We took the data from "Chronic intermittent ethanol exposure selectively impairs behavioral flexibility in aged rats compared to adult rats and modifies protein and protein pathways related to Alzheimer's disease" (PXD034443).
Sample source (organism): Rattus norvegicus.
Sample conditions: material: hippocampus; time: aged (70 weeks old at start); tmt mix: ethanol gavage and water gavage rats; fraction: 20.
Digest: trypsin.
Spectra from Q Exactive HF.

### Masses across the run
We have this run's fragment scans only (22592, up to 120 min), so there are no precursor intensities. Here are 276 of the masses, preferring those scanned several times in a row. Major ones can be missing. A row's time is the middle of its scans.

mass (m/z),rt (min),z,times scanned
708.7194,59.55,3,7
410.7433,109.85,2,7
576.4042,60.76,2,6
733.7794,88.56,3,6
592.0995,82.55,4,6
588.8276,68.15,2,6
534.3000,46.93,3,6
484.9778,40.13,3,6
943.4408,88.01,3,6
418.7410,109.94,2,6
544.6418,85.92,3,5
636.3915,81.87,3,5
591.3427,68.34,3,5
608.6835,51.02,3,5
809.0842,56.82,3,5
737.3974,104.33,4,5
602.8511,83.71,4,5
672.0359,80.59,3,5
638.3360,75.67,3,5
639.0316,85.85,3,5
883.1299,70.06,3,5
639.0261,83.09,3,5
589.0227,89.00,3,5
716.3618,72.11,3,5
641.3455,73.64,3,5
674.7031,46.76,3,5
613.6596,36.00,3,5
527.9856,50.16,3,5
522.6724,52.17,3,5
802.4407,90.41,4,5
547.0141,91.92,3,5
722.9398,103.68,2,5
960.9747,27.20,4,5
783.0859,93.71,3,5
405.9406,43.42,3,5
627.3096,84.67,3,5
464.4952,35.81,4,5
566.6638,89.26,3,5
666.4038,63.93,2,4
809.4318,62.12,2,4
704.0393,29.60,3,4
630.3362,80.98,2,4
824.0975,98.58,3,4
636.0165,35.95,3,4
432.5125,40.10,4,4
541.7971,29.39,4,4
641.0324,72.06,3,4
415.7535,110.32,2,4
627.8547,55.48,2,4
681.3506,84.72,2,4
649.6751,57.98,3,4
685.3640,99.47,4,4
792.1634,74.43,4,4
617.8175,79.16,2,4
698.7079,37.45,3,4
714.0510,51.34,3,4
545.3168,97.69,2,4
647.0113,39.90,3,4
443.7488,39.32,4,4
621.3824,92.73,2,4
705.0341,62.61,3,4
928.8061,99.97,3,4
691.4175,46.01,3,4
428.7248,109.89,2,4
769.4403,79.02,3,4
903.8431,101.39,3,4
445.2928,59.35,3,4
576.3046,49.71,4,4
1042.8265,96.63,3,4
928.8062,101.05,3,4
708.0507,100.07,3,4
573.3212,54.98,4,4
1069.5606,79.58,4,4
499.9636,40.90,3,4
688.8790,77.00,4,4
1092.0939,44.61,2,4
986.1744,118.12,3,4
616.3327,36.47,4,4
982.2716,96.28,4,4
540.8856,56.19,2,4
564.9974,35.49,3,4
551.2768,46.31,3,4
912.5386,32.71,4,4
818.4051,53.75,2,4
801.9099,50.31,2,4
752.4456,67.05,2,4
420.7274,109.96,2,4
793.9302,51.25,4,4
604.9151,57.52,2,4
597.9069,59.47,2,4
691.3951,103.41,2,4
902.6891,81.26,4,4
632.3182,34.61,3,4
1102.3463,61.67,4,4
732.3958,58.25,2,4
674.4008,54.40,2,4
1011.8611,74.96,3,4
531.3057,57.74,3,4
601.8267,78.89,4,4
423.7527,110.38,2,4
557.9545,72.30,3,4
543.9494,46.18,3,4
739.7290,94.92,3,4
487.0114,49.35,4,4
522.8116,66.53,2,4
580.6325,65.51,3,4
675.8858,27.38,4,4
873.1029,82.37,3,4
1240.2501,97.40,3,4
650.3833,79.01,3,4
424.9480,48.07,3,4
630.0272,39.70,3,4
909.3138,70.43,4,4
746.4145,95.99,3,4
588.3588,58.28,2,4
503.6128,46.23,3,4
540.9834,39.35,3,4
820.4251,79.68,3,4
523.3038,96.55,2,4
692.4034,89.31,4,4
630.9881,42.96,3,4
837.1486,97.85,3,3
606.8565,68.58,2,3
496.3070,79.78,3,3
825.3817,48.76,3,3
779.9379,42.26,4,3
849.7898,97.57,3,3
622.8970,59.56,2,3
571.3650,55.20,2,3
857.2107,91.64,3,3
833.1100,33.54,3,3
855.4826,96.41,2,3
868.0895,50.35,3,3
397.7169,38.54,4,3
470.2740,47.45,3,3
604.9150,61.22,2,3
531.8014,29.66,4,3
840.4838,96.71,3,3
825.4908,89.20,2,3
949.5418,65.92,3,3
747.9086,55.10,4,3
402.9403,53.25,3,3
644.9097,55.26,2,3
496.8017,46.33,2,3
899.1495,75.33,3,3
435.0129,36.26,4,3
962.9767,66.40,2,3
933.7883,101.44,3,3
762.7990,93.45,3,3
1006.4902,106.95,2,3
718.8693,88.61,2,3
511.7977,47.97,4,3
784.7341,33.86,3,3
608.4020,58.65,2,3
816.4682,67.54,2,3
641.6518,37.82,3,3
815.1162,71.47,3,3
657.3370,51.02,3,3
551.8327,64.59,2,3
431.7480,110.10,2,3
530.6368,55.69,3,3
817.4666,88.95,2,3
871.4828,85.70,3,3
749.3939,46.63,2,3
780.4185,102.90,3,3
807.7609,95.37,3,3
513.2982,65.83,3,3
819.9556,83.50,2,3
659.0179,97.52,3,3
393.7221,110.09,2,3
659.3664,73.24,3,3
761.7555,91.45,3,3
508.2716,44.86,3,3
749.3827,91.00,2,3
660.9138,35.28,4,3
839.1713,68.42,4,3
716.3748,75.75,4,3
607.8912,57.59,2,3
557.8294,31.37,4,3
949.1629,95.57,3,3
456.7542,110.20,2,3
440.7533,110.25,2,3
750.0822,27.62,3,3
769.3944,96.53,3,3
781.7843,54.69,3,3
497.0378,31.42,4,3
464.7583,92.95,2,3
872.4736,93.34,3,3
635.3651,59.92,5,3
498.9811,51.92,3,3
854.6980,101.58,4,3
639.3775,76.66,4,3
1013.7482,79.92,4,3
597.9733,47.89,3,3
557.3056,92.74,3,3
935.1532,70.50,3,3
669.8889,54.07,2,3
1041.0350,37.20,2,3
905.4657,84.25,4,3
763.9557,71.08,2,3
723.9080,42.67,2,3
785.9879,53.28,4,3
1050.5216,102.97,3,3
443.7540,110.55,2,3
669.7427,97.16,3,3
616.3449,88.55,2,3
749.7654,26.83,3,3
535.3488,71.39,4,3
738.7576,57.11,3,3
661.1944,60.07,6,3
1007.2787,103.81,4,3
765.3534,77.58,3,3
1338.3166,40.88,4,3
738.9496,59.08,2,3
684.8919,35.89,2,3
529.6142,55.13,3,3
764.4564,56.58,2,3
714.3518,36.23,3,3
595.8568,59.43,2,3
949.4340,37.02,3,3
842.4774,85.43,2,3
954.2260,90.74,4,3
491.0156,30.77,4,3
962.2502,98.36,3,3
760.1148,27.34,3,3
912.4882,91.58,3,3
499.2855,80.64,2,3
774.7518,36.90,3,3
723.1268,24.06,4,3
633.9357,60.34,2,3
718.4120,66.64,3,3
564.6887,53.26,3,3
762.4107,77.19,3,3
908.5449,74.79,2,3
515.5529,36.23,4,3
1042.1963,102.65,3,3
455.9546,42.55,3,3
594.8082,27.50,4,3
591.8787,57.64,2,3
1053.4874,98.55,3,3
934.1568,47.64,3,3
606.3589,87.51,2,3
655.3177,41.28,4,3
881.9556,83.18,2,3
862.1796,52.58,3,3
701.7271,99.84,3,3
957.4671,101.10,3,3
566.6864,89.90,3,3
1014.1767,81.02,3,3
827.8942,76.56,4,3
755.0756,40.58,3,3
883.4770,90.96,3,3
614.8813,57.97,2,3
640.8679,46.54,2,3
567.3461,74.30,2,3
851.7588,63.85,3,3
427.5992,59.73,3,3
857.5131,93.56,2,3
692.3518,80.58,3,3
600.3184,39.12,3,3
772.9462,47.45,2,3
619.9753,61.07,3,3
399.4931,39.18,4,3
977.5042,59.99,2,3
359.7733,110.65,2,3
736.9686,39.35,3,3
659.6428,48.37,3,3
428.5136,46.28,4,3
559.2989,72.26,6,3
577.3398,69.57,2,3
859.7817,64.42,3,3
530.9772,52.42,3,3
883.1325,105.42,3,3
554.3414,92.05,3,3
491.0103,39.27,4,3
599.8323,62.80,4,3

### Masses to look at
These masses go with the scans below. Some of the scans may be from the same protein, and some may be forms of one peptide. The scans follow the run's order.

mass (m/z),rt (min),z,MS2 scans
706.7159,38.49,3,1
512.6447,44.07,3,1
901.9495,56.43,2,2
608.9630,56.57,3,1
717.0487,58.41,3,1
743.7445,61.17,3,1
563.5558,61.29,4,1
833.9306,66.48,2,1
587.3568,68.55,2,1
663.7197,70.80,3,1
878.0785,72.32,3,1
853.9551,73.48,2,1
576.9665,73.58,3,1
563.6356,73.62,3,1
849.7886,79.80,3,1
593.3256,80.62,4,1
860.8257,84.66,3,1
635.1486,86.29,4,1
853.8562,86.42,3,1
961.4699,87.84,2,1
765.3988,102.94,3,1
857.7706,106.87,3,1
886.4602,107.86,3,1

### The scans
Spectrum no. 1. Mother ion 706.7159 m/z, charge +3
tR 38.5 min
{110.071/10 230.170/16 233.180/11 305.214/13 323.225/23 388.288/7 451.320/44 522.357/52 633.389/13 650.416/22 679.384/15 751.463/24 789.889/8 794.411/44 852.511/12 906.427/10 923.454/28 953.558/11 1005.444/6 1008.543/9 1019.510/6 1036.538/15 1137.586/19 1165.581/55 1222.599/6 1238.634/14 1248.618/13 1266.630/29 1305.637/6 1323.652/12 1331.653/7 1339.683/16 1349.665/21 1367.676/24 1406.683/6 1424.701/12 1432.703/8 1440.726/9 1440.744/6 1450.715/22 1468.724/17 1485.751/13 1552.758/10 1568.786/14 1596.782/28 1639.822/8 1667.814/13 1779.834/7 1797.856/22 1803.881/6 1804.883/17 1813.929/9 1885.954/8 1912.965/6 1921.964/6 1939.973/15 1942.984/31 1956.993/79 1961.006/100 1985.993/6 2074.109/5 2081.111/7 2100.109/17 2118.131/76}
Potential peptides:
  (tmtpro)-RW(diox)DELETTTQAK(tmtpro) - 90%
Peak labels: precursor+ at 2118.131, b6+ at 1165.581, y2+ at 522.357, b3+ at 794.411, y1+ at 451.320, b7+ at 1266.630, b4+ at 923.454, b10+ at 1596.782, y4+ at 751.463, b8+ at 1367.676, b9-H2O+ at 1450.715, y3+ at 650.416, b8-H2O+ at 1349.665, a6+ at 1137.586, b9+ at 1468.724, a8+ at 1339.683, b2+ at 679.384, b5+ at 1036.538, a7+ at 1238.634, a10+ at 1568.786, whole tag at 305.214, y3-NH3+ at 633.389, b11+ at 1667.814, b7-H2O+ at 1248.618, y5+ at 852.511, y6+ at 953.558, b4-NH3+ at 906.427, a5+ at 1008.543, a9+ at 1440.726, y11-H2O+ at 1639.822, b10-H2O++ at 789.889, b5-NH3+ at 1019.510

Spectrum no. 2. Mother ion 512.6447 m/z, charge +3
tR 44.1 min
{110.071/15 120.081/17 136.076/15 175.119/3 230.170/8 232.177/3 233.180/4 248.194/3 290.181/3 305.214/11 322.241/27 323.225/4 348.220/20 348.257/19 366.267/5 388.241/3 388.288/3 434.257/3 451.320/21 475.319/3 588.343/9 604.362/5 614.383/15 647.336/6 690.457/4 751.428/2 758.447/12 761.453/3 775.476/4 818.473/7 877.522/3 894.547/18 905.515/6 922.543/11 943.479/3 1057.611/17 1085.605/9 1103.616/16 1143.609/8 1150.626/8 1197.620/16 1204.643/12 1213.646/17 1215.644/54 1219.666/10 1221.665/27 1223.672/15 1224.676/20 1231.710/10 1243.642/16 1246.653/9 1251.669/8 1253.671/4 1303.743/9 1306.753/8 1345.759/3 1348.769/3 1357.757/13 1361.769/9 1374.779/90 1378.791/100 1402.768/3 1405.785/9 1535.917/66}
Potential peptides:
  (tmtpro)-RGSLGFYK(tmtpro) - 99%
Peak labels: precursor+ at 1535.917, y1+ at 451.320, a6+ at 894.547, immonium F at 120.081, a7+ at 1057.611, y2+ at 614.383, immonium Y at 136.076, b5-NH3+ at 758.447, b6+ at 922.543, whole tag at 305.214, b7+ at 1085.605, b3-NH3+ at 588.343, y4+ at 818.473, b6-NH3+ at 905.515, b5+ at 775.476, y3+ at 761.453, b5++ at 388.241

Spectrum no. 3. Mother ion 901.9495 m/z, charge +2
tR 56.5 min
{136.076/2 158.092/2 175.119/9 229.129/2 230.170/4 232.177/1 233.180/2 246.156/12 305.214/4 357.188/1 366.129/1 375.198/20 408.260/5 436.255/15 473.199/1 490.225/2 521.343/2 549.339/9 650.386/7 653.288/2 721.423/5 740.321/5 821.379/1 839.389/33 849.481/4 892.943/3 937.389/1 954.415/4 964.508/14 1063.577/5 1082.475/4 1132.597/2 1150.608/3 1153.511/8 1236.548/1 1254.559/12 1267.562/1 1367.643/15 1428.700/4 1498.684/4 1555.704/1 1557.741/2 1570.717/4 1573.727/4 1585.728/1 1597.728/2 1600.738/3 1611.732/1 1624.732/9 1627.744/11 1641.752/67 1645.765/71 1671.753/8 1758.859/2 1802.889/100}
Potential peptides:
  (tmtpro)-MLTAQDVSYDEAR - 99%
Peak labels: precursor+ at 1802.889, y7+ at 839.389, y3+ at 375.198, b1+ at 436.255, y12+ at 1367.643, b6+ at 964.508, y2+ at 246.156, y11+ at 1254.559, y1+ at 175.119, b2+ at 549.339, y10+ at 1153.511, b3+ at 650.386, b4+ at 721.423, y6+ at 740.321, a1+ at 408.260, b7+ at 1063.577, y8+ at 954.415, whole tag at 305.214, y9+ at 1082.475, b10+ at 1428.700, b5+ at 849.481, precursor-H2O++ at 892.943, b8+ at 1150.608, b8-H2O+ at 1132.597, y4+ at 490.225, b11+ at 1557.741, y2-NH3+ at 229.129, y1-NH3+ at 158.092, y5+ at 653.288, immonium Y at 136.076, a2+ at 521.343, y4-NH3+ at 473.199, y8-NH3+ at 937.389, y11-H2O+ at 1236.548, y7-H2O+ at 821.379, internal-SYD at 366.129, y3-H2O+ at 357.188

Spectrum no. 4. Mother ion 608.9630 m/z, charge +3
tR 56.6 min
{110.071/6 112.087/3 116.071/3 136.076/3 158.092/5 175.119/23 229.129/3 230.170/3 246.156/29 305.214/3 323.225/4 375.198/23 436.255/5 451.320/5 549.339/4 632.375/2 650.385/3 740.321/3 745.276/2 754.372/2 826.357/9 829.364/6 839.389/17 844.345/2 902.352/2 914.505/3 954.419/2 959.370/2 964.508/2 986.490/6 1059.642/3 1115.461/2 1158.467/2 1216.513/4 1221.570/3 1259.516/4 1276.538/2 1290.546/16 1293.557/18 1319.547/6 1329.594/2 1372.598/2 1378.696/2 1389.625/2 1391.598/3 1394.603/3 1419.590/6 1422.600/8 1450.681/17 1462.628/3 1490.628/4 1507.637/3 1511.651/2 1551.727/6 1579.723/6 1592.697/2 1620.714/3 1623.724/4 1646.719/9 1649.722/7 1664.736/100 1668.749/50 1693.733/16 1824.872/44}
Relative to scan 3, the neutral mass is about 21.98 Da heavier. Shared peaks include scan 3's b1+, b2+, b3+, y1+, y2+, y3+, y6+ and y7+. Moved by the same mass: that scan's b6+ to 986.490, b10+ to 1450.681, b11+ to 1579.723, y11+ to 1276.538, y12+ to 1389.625.
Potential peptides:
  (tmtpro)-MLTAQDVSYDEAR plus a sodium ion in place of a proton (+21.982 Da), site not determined - 90%
Peak labels: precursor+ at 1824.872, y2+ at 246.156, y1+ at 175.119, y3+ at 375.198, b10+ at 1450.681, y7+ at 839.389, b6+ at 986.490, b11+ at 1579.723, a11+ at 1551.727, b1+ at 436.255, y1-NH3+ at 158.092, y11-NH3+ at 1259.516, b2+ at 549.339, immonium Y at 136.076, b3+ at 650.385, whole tag at 305.214, y6+ at 740.321, immonium R-NH3 at 112.087, y2-NH3+ at 229.129, y12-NH3+ at 1372.598, y12+ at 1389.625, y10-NH3+ at 1158.467, y8-NH3+ at 959.370, b3-H2O+ at 632.375, y11+ at 1276.538

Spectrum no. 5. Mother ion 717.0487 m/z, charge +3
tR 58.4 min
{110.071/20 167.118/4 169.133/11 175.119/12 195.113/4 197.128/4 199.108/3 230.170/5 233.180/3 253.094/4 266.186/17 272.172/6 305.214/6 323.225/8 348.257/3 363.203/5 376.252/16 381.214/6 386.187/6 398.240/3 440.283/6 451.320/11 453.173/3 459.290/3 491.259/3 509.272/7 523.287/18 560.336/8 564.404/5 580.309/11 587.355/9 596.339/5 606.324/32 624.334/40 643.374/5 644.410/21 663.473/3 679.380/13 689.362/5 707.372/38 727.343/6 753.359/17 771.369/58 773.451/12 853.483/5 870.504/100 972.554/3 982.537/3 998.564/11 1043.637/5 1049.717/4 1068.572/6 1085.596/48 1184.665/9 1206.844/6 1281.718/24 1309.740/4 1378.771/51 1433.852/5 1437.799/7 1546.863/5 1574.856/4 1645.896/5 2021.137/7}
Potential peptides:
  (tmtpro)-AM(ox)TM(ox)PPVSQPEGSIVLR - 99%
Peak labels: y8+ at 870.504, b4+ at 771.369, y13+ at 1378.771, y10+ at 1085.596, b3+ at 624.334, b4-CH4SO+ at 707.372, b3-H2O+ at 606.324, y12+ at 1281.718, y6+ at 644.410, b2+ at 523.287, b4-H2O+ at 753.359, b1+ at 376.252, y1+ at 175.119, y7+ at 773.451, internal-PV-CO at 169.133, y9+ at 998.564, y11+ at 1184.665, b3-CH4SO+ at 560.336, y14+++ at 509.272, internal-PPVS at 381.214, y10-NH3+ at 1068.572, whole tag at 305.214, y8-NH3+ at 853.483, a3+ at 596.339, internal-PP at 195.113, internal-PV at 197.128, internal-PP-CO at 167.118, b2-CH4SO+ at 459.290, a1+ at 348.257

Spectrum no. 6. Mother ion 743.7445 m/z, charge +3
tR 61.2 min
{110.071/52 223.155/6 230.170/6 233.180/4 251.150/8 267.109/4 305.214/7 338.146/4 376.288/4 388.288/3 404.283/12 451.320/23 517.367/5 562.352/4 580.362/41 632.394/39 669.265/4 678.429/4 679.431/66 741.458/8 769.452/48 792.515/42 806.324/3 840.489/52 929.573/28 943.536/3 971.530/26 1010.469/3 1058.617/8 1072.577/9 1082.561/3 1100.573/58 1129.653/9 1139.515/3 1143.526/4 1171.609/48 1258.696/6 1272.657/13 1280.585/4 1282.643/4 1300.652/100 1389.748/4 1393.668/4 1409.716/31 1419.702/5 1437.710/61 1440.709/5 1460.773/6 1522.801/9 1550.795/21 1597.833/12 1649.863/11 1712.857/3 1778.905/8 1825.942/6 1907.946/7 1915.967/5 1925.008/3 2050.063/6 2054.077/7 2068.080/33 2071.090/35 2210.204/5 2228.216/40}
Potential peptides:
  (tmtpro)-VLDHAMEAEHLVEK(tmtpro) - 99%
Peak labels: b9+ at 1300.652, y3+ at 679.431, b10+ at 1437.710, b7+ at 1100.573, immonium H at 110.071, b5+ at 840.489, b4+ at 769.452, b8+ at 1171.609, y4+ at 792.515, y2+ at 580.362, b3+ at 632.394, a10+ at 1409.716, y5+ at 929.573, b6+ at 971.530, y1+ at 451.320, b11+ at 1550.795, a9+ at 1272.657, y11+ at 1597.833, b1+ at 404.283, b12+ at 1649.863, a7+ at 1072.577, y7+ at 1129.653, a11+ at 1522.801, b13+ at 1778.905, a4+ at 741.458, internal-HL at 251.150, y6+ at 1058.617, whole tag at 305.214, y8+ at 1258.696, y13+ at 1825.942, internal-HL-CO at 223.155, y10+ at 1460.773, b2+ at 517.367, b10-H2O+ at 1419.702, y2-H2O+ at 562.352, b9-H2O+ at 1282.643, a1+ at 376.288, y9+ at 1389.748, internal-EH at 267.109, internal-AEH at 338.146, y12+ at 1712.857, a6+ at 943.536, b7-H2O+ at 1082.561

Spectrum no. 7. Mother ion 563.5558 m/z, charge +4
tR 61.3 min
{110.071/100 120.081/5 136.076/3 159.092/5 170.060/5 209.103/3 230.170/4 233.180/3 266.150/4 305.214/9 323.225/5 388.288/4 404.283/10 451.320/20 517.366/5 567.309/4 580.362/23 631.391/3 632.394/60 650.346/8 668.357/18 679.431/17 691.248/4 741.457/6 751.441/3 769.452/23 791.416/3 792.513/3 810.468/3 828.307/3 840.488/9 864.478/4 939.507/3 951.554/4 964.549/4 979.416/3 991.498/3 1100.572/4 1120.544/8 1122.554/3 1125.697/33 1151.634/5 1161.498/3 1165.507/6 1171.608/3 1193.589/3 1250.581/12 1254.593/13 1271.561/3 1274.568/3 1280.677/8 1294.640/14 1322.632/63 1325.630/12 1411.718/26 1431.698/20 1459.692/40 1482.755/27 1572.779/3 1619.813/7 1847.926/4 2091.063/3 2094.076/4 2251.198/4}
Relative to scan 6, this peptide measures about 21.98 Da heavier. The peaks in common include that scan's b4+, b5+, b7+, b8+, y1+, y2+, y3+ and y4+. Shifted by that mass: that scan's b9+ to 1322.632, b10+ to 1459.692, b11+ to 1572.779, y7+ to 1151.634, y8+ to 1280.677.
Potential peptides:
  (tmtpro)-VLDHAMEAEHLVEK(tmtpro) and a sodium ion in place of a proton (+21.982 Da), position not fixed by the fragments - 90%
Peak labels: immonium H at 110.071, b9+ at 1322.632, b3+ at 632.394, b10+ at 1459.692, y10+ at 1482.755, y9+ at 1411.718, y2+ at 580.362, b4+ at 769.452, a10+ at 1431.698, y1+ at 451.320, y3+ at 679.431, a9+ at 1294.640, b1+ at 404.283, whole tag at 305.214, b5+ at 840.488, y8+ at 1280.677, y11+ at 1619.813, a4+ at 741.457, y7+ at 1151.634, b2+ at 517.366, precursor+ at 2251.198, y13+ at 1847.926, b7+ at 1100.572, y4+ at 792.513, internal-HA at 209.103, b4-H2O+ at 751.441, b8+ at 1171.608, b11+ at 1572.779

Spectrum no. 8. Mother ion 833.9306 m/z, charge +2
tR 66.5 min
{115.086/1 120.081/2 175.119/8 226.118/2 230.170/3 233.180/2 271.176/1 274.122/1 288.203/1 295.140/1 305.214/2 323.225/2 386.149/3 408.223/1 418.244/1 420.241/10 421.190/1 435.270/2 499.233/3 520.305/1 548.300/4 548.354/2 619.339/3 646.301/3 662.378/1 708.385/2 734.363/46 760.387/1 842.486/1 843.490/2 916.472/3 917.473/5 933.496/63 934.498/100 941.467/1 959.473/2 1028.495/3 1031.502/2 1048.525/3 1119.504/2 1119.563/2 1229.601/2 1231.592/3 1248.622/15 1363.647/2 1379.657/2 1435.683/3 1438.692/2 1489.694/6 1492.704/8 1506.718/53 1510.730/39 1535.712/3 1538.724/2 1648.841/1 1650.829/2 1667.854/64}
Potential peptides:
  (tmtpro)-DQADPQC(cam)LFLR - 99%
Peak labels: y7+ at 933.496, b4+ at 734.363, b1+ at 420.241, y1+ at 175.119, b2+ at 548.300, internal-PQC(cam) at 386.149, b3+ at 619.339, y7-NH3+ at 916.472, internal-PQC(cam)L at 499.233, internal-PQC(cam)LF at 646.301, y8+ at 1048.525, b7+ at 1119.504, whole tag at 305.214, y5+ at 708.385, y10-H2O+ at 1229.601, y3+ at 435.270, b6+ at 959.473, y8-NH3+ at 1031.502, y4+ at 548.354, immonium F at 120.081, b9+ at 1379.657, y9+ at 1119.563, y3-NH3+ at 418.244, internal-C(cam)LF at 421.190, y2+ at 288.203, y2-NH3+ at 271.176, a2+ at 520.305, b6-H2O+ at 941.467

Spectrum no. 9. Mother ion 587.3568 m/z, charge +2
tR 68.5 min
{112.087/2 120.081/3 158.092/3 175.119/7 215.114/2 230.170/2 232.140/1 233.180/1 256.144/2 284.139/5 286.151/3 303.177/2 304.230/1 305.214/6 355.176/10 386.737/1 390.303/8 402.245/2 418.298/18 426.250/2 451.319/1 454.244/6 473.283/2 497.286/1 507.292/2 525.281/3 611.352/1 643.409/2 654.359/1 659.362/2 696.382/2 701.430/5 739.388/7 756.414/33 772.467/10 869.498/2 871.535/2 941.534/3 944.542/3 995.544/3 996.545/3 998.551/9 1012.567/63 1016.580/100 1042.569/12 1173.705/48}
Potential peptides:
  (tmtpro)-LPWAVAGR - 99%
Peak labels: precursor+ at 1173.705, y7+ at 756.414, b1+ at 418.298, b4+ at 772.467, internal-PWA at 355.176, a1+ at 390.303, y1+ at 175.119, y7-NH3+ at 739.388, whole tag at 305.214, internal-PWAV at 454.244, b3+ at 701.430, internal-PWAVA at 525.281, y1-NH3+ at 158.092, y3-NH3+ at 286.151, y5+ at 473.283, y2-NH3+ at 215.114, b5+ at 871.535, y3+ at 303.177, y6+ at 659.362, immonium R-NH3 at 112.087, y4+ at 402.245, y2+ at 232.140

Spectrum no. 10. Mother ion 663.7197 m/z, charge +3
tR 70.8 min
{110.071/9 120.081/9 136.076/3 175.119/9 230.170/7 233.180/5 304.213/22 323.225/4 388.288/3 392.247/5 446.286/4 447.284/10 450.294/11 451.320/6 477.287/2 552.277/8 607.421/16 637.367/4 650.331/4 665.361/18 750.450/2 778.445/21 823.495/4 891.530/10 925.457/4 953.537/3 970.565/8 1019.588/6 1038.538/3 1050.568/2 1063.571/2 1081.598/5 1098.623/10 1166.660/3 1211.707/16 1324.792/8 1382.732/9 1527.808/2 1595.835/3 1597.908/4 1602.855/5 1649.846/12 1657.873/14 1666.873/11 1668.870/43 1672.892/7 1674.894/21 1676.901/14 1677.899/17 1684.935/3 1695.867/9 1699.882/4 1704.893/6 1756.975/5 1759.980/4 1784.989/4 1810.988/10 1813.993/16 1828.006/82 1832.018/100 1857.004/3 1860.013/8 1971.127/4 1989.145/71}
Potential peptides:
  (tmtpro)-SC(cam)LLLQFTDK(tmtpro)R - 99%
Peak labels: precursor+ at 1989.145, y2++ at 304.213, b4+ at 778.445, b3+ at 665.361, y7+ at 1211.707, y2+ at 607.421, y6+ at 1098.623, b5+ at 891.530, y1+ at 175.119, b9+ at 1382.732, immonium F at 120.081, y8+ at 1324.792, b2+ at 552.277, y5+ at 970.565, b6+ at 1019.588, y6-NH3+ at 1081.598, b1+ at 392.247, y10+ at 1597.908, a3+ at 637.367, y4+ at 823.495, b7+ at 1166.660, y5-NH3+ at 953.537, a4+ at 750.450

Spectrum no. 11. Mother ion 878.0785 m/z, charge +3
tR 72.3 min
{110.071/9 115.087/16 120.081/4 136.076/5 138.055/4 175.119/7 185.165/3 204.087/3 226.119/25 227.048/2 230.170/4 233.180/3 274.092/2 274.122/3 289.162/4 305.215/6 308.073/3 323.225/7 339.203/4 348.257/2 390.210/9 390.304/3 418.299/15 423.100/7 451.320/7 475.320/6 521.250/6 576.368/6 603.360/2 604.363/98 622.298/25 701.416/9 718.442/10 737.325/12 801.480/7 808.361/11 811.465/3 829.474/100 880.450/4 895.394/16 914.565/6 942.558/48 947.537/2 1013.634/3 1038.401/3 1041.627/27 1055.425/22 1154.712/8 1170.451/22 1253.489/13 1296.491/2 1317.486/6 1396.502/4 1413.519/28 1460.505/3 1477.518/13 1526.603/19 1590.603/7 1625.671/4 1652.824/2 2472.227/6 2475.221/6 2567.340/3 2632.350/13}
Potential peptides:
  (tmtpro)-IGEPQLVIC(cam)M(ox)DC(cam)SADTMTNR at M+1 - 99%
Peak labels: b5+ at 829.474, b3+ at 604.363, b6+ at 942.558, y12-CH4SO+ at 1413.519, b7+ at 1041.627, internal-PQ at 226.119, y5+ at 622.298, y10+ at 1170.451, y9+ at 1055.425, y13-CH4SO+ at 1526.603, y8+ at 895.394, b1+ at 418.299, y12+ at 1477.518, y11-CH4SO+ at 1253.489, y6+ at 737.325, y7+ at 808.361, b4+ at 701.416, y3+ at 390.210, b8+ at 1154.712, a5+ at 801.480, y1+ at 175.119, y13+ at 1590.603, internal-C(cam)M(ox)D at 423.100, y4+ at 521.250, a6+ at 914.565, b2+ at 475.320, y11+ at 1317.486, whole tag at 305.215, a3+ at 576.368, y14-CH4SO+ at 1625.671, internal-PQL at 339.203, y2+ at 289.162, b5-H2O+ at 811.465, internal-C(cam)M(ox) at 308.073, a1+ at 390.304, y9-NH3+ at 1038.401, internal-IC(cam) at 274.122, a7+ at 1013.634

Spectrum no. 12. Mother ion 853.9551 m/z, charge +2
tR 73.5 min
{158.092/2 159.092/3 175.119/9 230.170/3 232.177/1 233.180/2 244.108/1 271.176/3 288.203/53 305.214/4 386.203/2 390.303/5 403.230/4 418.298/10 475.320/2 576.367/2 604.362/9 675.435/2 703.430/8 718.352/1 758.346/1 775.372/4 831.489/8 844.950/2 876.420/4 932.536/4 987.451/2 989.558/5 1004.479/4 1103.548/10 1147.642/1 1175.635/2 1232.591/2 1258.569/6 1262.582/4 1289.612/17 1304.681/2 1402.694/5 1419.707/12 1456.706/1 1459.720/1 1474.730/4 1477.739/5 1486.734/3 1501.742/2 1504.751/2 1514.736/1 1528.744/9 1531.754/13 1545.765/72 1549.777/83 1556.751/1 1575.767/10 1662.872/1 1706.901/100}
Potential peptides:
  (tmtpro)-LGEVQTGWEDLR - 99%
Peak labels: precursor+ at 1706.901, y2+ at 288.203, y11+ at 1289.612, b10+ at 1419.707, y9+ at 1103.548, b1+ at 418.298, b3+ at 604.362, y1+ at 175.119, b4+ at 703.430, b5+ at 831.489, b7+ at 989.558, a1+ at 390.303, whole tag at 305.214, y3+ at 403.230, y6+ at 775.372, y8+ at 1004.479, y7+ at 876.420, b6+ at 932.536, immonium W at 159.092, y2-NH3+ at 271.176, b2+ at 475.320, precursor-H2O++ at 844.950, y10+ at 1232.591, a3+ at 576.367, y1-NH3+ at 158.092, b9+ at 1304.681, b8+ at 1175.635, a4+ at 675.435, y3-NH3+ at 386.203, y8-NH3+ at 987.451, y5+ at 718.352, a8+ at 1147.642, y6-NH3+ at 758.346

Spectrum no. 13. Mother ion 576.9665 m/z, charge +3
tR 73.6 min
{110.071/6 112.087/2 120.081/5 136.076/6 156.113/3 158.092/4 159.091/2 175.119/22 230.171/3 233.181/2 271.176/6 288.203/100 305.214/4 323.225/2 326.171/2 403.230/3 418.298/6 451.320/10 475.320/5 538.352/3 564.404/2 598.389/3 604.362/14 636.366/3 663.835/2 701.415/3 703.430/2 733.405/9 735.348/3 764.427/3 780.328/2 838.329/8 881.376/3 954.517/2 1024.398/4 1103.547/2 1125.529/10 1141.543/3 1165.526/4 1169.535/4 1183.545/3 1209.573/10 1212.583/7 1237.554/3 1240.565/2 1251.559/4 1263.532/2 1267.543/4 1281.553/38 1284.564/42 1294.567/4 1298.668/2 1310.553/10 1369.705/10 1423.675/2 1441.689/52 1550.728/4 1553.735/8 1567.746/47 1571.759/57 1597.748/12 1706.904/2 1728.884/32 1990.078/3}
Potential peptides: unassigned

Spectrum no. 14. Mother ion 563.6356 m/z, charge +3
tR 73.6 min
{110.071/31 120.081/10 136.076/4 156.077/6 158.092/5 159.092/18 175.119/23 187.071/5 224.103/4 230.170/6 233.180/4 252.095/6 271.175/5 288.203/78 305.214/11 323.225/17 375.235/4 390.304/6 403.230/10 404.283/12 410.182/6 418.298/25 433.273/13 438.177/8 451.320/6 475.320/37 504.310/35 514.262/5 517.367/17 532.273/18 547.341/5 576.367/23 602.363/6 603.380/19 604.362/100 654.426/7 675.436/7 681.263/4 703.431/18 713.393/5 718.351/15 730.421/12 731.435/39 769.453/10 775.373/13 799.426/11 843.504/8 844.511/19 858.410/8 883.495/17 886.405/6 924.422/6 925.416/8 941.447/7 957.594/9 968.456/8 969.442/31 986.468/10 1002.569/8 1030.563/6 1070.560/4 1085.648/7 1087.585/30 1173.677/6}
Compared with scan 12, the neutral mass is about 18.01 Da lighter. Shared peaks include that scan's b2+, b3+, b4+, y1+, y2+, y3+, y5+ and y6+. Moved by the same mass: scan 12's y7+ to 858.410, y8+ to 986.468.
Potential peptides:
  (tmtpro)-LGEVQT(-h2o)GWEDLR - 90%
Peak labels: b3+ at 604.362, y2+ at 288.203, b2+ at 475.320, y8-NH3+ at 969.442, b1+ at 418.298, y1+ at 175.119, a3+ at 576.367, b4+ at 703.431, immonium W at 159.092, y4+ at 532.273, y5+ at 718.351, y6+ at 775.373, whole tag at 305.214, y3+ at 403.230, y8+ at 986.468, y8-H2O+ at 968.456, y7+ at 858.410, a4+ at 675.436, a1+ at 390.304, y2-NH3+ at 271.175, y1-NH3+ at 158.092, internal-GE at 187.071, y4-H2O+ at 514.262

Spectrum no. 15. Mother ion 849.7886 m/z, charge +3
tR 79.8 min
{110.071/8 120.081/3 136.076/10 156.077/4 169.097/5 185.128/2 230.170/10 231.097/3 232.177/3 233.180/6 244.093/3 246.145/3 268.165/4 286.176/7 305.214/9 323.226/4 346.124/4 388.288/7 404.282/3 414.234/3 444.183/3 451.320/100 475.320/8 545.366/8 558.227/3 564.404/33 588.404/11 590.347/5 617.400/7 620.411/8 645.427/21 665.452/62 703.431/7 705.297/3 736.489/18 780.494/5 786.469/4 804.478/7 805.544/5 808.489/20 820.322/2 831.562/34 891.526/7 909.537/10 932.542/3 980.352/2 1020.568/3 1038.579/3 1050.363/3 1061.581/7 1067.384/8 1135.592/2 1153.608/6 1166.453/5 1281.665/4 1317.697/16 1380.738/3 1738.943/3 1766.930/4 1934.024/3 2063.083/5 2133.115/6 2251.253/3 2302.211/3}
Potential peptides:
  (tmtpro)-VGELTQEANALAAGHPAQAPAIN - 90%
Peak labels: b10+ at 1317.697, whole tag at 305.214, immonium H at 110.071, b5+ at 804.478, b4+ at 703.431, b7+ at 1061.581, b3+ at 590.347, b18+ at 2063.083, b5-H2O+ at 786.469, b15+ at 1766.930, b1+ at 404.282, y4+ at 414.234, b21+ at 2302.211, a15+ at 1738.943, y2+ at 246.145, b6+ at 932.542

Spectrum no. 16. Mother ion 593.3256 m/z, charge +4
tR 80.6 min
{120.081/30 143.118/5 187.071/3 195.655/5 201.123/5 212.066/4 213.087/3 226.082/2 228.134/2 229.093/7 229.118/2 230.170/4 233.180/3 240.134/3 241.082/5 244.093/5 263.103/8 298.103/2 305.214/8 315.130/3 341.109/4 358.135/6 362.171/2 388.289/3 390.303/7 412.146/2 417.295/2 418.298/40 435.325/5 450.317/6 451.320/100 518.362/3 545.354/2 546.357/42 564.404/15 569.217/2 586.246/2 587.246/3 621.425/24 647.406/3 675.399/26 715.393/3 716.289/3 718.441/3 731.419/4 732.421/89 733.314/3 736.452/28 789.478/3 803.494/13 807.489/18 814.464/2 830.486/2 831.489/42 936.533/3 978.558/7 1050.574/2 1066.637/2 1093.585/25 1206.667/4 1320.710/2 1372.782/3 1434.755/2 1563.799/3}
Potential peptides:
  (tmtpro)-IQEGVFDINNEAN(deam)GIK(tmtpro) - 99%
Peak labels: y1+ at 451.320, b4+ at 732.421, b5+ at 831.489, b2+ at 546.357, b1+ at 418.298, immonium F at 120.081, y4+ at 736.452, b3+ at 675.399, b7+ at 1093.585, y3+ at 621.425, y5+ at 807.489, y2+ at 564.404, a5+ at 803.494, whole tag at 305.214, internal-FD at 263.103, a1+ at 390.303, b6+ at 978.558, internal-NN at 229.093, internal-NNE at 358.135, internal-NE at 244.093, internal-DI-CO at 201.123, b8+ at 1206.667, b4-NH3+ at 715.393, internal-EG at 187.071, y4-H2O+ at 718.441, y6+ at 936.533, a3+ at 647.406, b11+ at 1563.799, internal-QEG at 315.130, a2+ at 518.362, internal-IN at 228.134, internal-NE-H2O at 226.082, b5-NH3+ at 814.464, y7+ at 1050.574, b9+ at 1320.710, b10+ at 1434.755, internal-DI at 229.118, internal-VFD at 362.171

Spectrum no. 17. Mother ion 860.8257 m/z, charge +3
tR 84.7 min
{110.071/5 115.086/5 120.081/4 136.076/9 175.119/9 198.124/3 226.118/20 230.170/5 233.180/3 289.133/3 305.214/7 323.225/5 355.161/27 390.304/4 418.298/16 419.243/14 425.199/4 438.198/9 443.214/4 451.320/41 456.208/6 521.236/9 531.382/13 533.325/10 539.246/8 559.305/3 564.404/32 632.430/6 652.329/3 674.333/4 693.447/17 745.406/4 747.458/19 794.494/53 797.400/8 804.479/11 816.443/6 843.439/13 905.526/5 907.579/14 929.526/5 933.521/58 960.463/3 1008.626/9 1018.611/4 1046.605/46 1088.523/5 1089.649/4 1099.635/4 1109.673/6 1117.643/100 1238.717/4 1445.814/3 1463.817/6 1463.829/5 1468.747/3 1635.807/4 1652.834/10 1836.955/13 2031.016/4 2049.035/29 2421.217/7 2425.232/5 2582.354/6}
Potential peptides:
  (tmtpro)-IITN(deam)GELAPQETTITEIK(tmtpro) - 99%
Peak labels: b8+ at 1117.643, b6+ at 933.521, y4+ at 794.494, b7+ at 1046.605, y1+ at 451.320, y2+ at 564.404, internal-PQE at 355.161, internal-PQ at 226.118, b4+ at 747.458, y3+ at 693.447, b1+ at 418.298, y5+ at 907.579, b2+ at 531.382, b5+ at 804.479, y6+ at 1008.626, whole tag at 305.214, internal-PQET at 456.208, y7+ at 1109.673, b3+ at 632.430, a6+ at 905.526, y10+ at 1463.829, y8+ at 1238.717, a1+ at 390.304, b8-H2O+ at 1099.635, a7+ at 1018.611, a8+ at 1089.649, y10-H2O+ at 1445.814, internal-PQ-CO at 198.124

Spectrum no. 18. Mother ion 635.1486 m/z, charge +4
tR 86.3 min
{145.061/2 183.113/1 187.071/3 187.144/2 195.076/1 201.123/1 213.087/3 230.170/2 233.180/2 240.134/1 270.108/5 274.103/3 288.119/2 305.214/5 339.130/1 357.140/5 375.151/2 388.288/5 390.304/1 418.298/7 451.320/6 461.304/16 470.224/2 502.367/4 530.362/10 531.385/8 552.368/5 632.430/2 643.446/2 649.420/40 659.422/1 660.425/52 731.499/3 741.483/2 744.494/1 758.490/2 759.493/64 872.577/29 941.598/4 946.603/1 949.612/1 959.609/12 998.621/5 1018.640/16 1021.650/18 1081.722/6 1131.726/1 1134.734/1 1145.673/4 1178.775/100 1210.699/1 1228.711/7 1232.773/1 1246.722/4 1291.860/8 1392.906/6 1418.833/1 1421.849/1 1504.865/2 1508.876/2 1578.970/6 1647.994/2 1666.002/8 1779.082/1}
Potential peptides:
  (tmtpro)-LLEVLSGETLPK(tmtpro)PTK(tmtpro) - 99%
Peak labels: y5+ at 1178.775, b4+ at 759.493, b3+ at 660.425, y3+ at 649.420, b5+ at 872.577, b6+ at 959.609, internal-PK(tmtpro) at 530.362, y6+ at 1291.860, b2+ at 531.385, y10+ at 1666.002, b9-H2O+ at 1228.711, b1+ at 418.298, y1+ at 451.320, y7+ at 1392.906, y9+ at 1578.970, y4+ at 1081.722, b7-H2O+ at 998.621, whole tag at 305.214, y2+ at 552.368, internal-GET-H2O at 270.108, internal-PK(tmtpro)-CO at 502.367, b6-H2O+ at 941.598, b9+ at 1246.722, b8+ at 1145.673, a4+ at 731.499, internal-SGE at 274.103, internal-GE at 187.071, a3+ at 632.430, internal-SGET at 375.151, internal-SG at 145.061, internal-GET at 288.119, internal-LPK(tmtpro) at 643.446, b4-H2O+ at 741.483, y10-H2O+ at 1647.994, internal-LS at 201.123, internal-TLPK(tmtpro) at 744.494, a1+ at 390.304, y11+ at 1779.082, internal-LS-H2O at 183.113

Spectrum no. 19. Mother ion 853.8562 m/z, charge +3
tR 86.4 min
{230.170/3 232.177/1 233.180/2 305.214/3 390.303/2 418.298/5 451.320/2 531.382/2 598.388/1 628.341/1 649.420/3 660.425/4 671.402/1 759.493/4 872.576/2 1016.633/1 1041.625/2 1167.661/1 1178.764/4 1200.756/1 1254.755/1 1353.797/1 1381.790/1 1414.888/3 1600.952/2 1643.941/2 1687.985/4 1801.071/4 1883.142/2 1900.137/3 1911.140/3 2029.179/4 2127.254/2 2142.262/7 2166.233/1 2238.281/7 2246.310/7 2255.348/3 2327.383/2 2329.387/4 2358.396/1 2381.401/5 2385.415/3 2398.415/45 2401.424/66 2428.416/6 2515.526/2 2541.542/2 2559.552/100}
Against scan 18, the neutral mass is about 21.98 Da heavier. Shared peaks include scan 18's b1+, b2+, b3+, b4+, b5+, y1+, y3+ and y5+. Shifted by that mass: that scan's b8+ to 1167.661, y9+ to 1600.952, y10+ to 1687.985, y11+ to 1801.071.
Potential peptides:
  (tmtpro)-LLEVLSGETLPK(tmtpro)PTK(tmtpro) with a sodium ion in place of a proton (+21.982 Da) (unlocalised) - 90%
Peak labels: precursor+ at 2559.552, y14+ at 2142.262, b1+ at 418.298, b3+ at 660.425, y5+ at 1178.764, y10+ at 1687.985, b4+ at 759.493, y13+ at 2029.179, y11+ at 1801.071, b12+ at 1911.140, y3+ at 649.420, y12+ at 1900.137, whole tag at 305.214, b2+ at 531.382, y1+ at 451.320, b5+ at 872.576, y9+ at 1600.952, a1+ at 390.303, a12+ at 1883.142, a10+ at 1353.797, b7+ at 1016.633, b10+ at 1381.790, b8+ at 1167.661

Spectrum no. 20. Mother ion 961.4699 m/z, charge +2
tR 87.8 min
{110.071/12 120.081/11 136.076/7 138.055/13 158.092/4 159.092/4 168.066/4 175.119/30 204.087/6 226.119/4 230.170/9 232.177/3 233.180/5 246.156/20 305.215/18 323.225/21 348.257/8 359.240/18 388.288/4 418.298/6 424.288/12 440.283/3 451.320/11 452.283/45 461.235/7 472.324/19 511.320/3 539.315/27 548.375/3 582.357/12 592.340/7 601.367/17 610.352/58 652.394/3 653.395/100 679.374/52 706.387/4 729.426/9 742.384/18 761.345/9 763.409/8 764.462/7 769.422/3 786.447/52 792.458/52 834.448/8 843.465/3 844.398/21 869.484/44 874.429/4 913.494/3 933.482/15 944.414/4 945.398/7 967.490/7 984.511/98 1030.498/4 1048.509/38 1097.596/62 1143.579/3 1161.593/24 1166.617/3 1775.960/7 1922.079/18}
Potential peptides:
  (tmtpro)-FSAC(triox)IDM(ox)GQELLAR - 90%
Peak labels: y9-CH4SO+ at 984.511, y10-CH4SO+ at 1097.596, b3+ at 610.352, y7+ at 786.447, b1+ at 452.283, y8-CH4SO+ at 869.484, y9+ at 1048.509, y1+ at 175.119, b2+ at 539.315, y10+ at 1161.593, y2+ at 246.156, y4+ at 472.324, y3+ at 359.240, whole tag at 305.215, y5+ at 601.367, y8+ at 933.482, a3+ at 582.357, a1+ at 424.288, immonium F at 120.081, b4+ at 761.345, y6+ at 729.426, b3-H2O+ at 592.340, y9-H2O+ at 1030.498, y1-NH3+ at 158.092, b5+ at 874.429, y10-H2O+ at 1143.579, y7-NH3+ at 769.422, a2+ at 511.320

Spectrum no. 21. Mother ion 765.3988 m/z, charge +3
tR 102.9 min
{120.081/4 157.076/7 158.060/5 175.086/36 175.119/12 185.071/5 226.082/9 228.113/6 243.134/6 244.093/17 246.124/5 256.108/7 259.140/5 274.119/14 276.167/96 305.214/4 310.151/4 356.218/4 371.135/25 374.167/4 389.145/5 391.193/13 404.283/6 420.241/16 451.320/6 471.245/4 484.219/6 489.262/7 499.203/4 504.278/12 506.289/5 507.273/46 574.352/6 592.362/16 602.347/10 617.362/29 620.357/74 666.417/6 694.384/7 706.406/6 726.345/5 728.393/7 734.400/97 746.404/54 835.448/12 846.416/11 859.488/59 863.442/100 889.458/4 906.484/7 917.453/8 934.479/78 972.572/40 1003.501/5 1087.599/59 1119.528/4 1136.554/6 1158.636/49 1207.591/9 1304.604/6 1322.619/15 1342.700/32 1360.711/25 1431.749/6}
Potential peptides:
  (tmtpro)-DSLNEAW(ox)ADLLELLDTR - 90%
Peak labels: b5+ at 863.442, b4+ at 734.400, y2+ at 276.167, b6+ at 934.479, b3+ at 620.357, y9+ at 1087.599, y7+ at 859.488, y6+ at 746.404, y10+ at 1158.636, b2+ at 507.273, y8+ at 972.572, y11-H2O+ at 1342.700, y5+ at 617.362, y11+ at 1360.711, internal-NE at 244.093, b1+ at 420.241, a3+ at 592.362, b9+ at 1322.619, internal-AW(ox) at 274.119, y3+ at 391.193, a5+ at 835.448, y1+ at 175.119, y4+ at 504.278, b5-NH3+ at 846.416, b3-H2O+ at 602.347, b8+ at 1207.591, internal-NE-H2O at 226.082, b6-NH3+ at 917.453, a6+ at 906.484, y6-H2O+ at 728.393, b2-H2O+ at 489.262, b7+ at 1136.554, a4+ at 706.406, internal-LE at 243.134, b9-H2O+ at 1304.604, y12+ at 1431.749, y2-NH3+ at 259.140, internal-W(ox)AD at 389.145, internal-AW(ox)-CO at 246.124, internal-LLE at 356.218, whole tag at 305.214, y3-NH3+ at 374.167, b7-NH3+ at 1119.528, internal-DLLE at 471.245

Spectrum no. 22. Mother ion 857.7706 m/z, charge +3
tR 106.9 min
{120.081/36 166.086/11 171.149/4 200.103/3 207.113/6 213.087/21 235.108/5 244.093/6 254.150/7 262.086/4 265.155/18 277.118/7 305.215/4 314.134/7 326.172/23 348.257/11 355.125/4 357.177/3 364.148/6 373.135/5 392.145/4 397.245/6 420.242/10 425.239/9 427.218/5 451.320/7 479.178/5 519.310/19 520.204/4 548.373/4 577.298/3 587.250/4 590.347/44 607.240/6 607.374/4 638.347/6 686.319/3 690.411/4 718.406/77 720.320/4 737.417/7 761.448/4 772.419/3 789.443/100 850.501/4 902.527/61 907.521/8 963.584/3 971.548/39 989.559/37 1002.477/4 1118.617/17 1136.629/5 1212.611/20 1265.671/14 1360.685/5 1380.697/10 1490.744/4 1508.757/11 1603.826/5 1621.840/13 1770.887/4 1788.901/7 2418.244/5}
Potential peptides:
  (tmtpro)-DVAQALSFEDQIC(cam)TPDLVVF - 99%
Peak labels: b5+ at 789.443, b4+ at 718.406, b6+ at 902.527, b3+ at 590.347, b7-H2O+ at 971.548, b7+ at 989.559, immonium F at 120.081, internal-PDL at 326.172, internal-PD at 213.087, b2+ at 519.310, y2+ at 265.155, b8-H2O+ at 1118.617, b9+ at 1265.671, b12+ at 1621.840, y1+ at 166.086, b11+ at 1508.757, b10+ at 1380.697, b1+ at 420.242, internal-PDLV at 425.239, internal-FE at 277.118, internal-TPD at 314.134, internal-SF-CO at 207.113, internal-DQ at 244.093, internal-SFE at 364.148, internal-EDQ at 373.135, b8+ at 1136.629, internal-SFED at 479.178, internal-SF at 235.108, b12-H2O+ at 1603.826, internal-TPDL at 427.218, internal-C(cam)T at 262.086, b11-H2O+ at 1490.744, internal-FEDQ at 520.204, whole tag at 305.215, internal-EDQ-H2O at 355.125, a5+ at 761.448, a4+ at 690.411, internal-FED at 392.145, internal-AQ at 200.103, b5-NH3+ at 772.419, internal-DQI at 357.177

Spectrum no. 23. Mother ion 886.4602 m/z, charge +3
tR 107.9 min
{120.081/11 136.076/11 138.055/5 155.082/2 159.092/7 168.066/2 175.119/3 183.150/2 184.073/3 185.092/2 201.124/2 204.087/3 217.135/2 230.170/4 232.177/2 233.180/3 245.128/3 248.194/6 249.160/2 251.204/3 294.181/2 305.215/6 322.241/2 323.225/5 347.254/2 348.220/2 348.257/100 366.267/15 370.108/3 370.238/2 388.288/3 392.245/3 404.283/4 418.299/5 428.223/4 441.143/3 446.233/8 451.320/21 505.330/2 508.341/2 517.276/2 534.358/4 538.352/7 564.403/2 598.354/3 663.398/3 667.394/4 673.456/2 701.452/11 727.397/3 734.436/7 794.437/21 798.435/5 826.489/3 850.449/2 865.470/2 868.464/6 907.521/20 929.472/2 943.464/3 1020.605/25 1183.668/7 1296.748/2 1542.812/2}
Potential peptides:
  (tmtpro)-VFQDLLYLMDWMAEM(ox)K(tmtpro) - 99%
Peak labels: b6+ at 1020.605, b4+ at 794.437, y1+ at 451.320, b5+ at 907.521, immonium F at 120.081, immonium Y at 136.076, b7+ at 1183.668, immonium W at 159.092, y4-CH4SO+ at 734.436, whole tag at 305.215, y4+ at 798.435, y2-CH4SO+ at 534.358, b1+ at 404.283, y2+ at 598.354, y3-CH4SO+ at 663.398, y3+ at 727.397, b8+ at 1296.748, y5+ at 929.472, b10+ at 1542.812

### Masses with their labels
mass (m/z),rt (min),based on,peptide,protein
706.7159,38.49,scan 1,(tmtpro)-RW(diox)DELETTTQAK(tmtpro),Sptbn2
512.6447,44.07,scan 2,(tmtpro)-RGSLGFYK(tmtpro),Sptbn2
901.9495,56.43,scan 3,(tmtpro)-MLTAQDVSYDEAR,Sptbn2
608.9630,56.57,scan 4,"(tmtpro)-MLTAQDVSYDEAR and a sodium ion in place of a proton (+21.982 Da), position not fixed by the fragments",Sptbn2
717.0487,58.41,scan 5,(tmtpro)-AM(ox)TM(ox)PPVSQPEGSIVLR,Sptbn2
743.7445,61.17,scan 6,(tmtpro)-VLDHAMEAEHLVEK(tmtpro),Sptbn2
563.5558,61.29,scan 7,"(tmtpro)-VLDHAMEAEHLVEK(tmtpro) and a sodium ion in place of a proton (+21.982 Da), position not fixed by the fragments",Sptbn2
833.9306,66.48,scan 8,(tmtpro)-DQADPQC(cam)LFLR,Sptbn2
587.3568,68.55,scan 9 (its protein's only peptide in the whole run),(tmtpro)-LPWAVAGR,Sccpdh (rests on one peptide)
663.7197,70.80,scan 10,(tmtpro)-SC(cam)LLLQFTDK(tmtpro)R,Rab2a
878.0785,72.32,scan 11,(tmtpro)-IGEPQLVIC(cam)M(ox)DC(cam)SADTMTNR at M+1,Ak5
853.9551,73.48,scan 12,(tmtpro)-LGEVQTGWEDLR,Sptbn2
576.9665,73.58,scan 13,unassigned,-
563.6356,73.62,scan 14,(tmtpro)-LGEVQT(-h2o)GWEDLR,Sptbn2
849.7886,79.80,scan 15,(tmtpro)-VGELTQEANALAAGHPAQAPAIN,Sptbn2
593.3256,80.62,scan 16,(tmtpro)-IQEGVFDINNEAN(deam)GIK(tmtpro),Rab2a
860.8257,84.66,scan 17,(tmtpro)-IITN(deam)GELAPQETTITEIK(tmtpro),Ak5
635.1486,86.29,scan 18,(tmtpro)-LLEVLSGETLPK(tmtpro)PTK(tmtpro),Sptbn2
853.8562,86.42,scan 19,"(tmtpro)-LLEVLSGETLPK(tmtpro)PTK(tmtpro), carrying a sodium ion in place of a proton (+21.982 Da) at an undetermined site",Sptbn2
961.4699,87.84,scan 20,(tmtpro)-FSAC(triox)IDM(ox)GQELLAR,Sptbn2
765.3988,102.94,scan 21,(tmtpro)-DSLNEAW(ox)ADLLELLDTR,Sptbn2
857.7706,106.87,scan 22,(tmtpro)-DVAQALSFEDQIC(cam)TPDLVVF,Ak5
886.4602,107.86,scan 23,(tmtpro)-VFQDLLYLMDWMAEM(ox)K(tmtpro),Sptbn2

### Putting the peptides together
- Scans 1, 2, 3, 4, 5, 6, 7, 8, 12, 14, 15, 18, 19, 20, 21 and 23: 12 peptides of Spectrin beta chain, non-erythrocytic 2 (Sptbn2, Q9QWN8). These scans cover residues 94-108, 296-309, 536-551, 1015-1037, 1040-1051, 1134-1144, 1298-1310, 1364-1375, 1777-1793, 1963-1976, 2252-2259 and 2352-2368 of its 2388 residues.
- Scans 10 and 16: 2 peptides of Ras-related protein Rab-2A (Rab2a, P05712). These scans cover residues 20-30 and 171-186 of its 212 residues.
- Scans 11, 17 and 22: 3 peptides of Adenylate kinase 5 (Ak5, A0A8I6GL77). These scans cover residues 242-259, 279-298 and 533-552 of its 618 residues.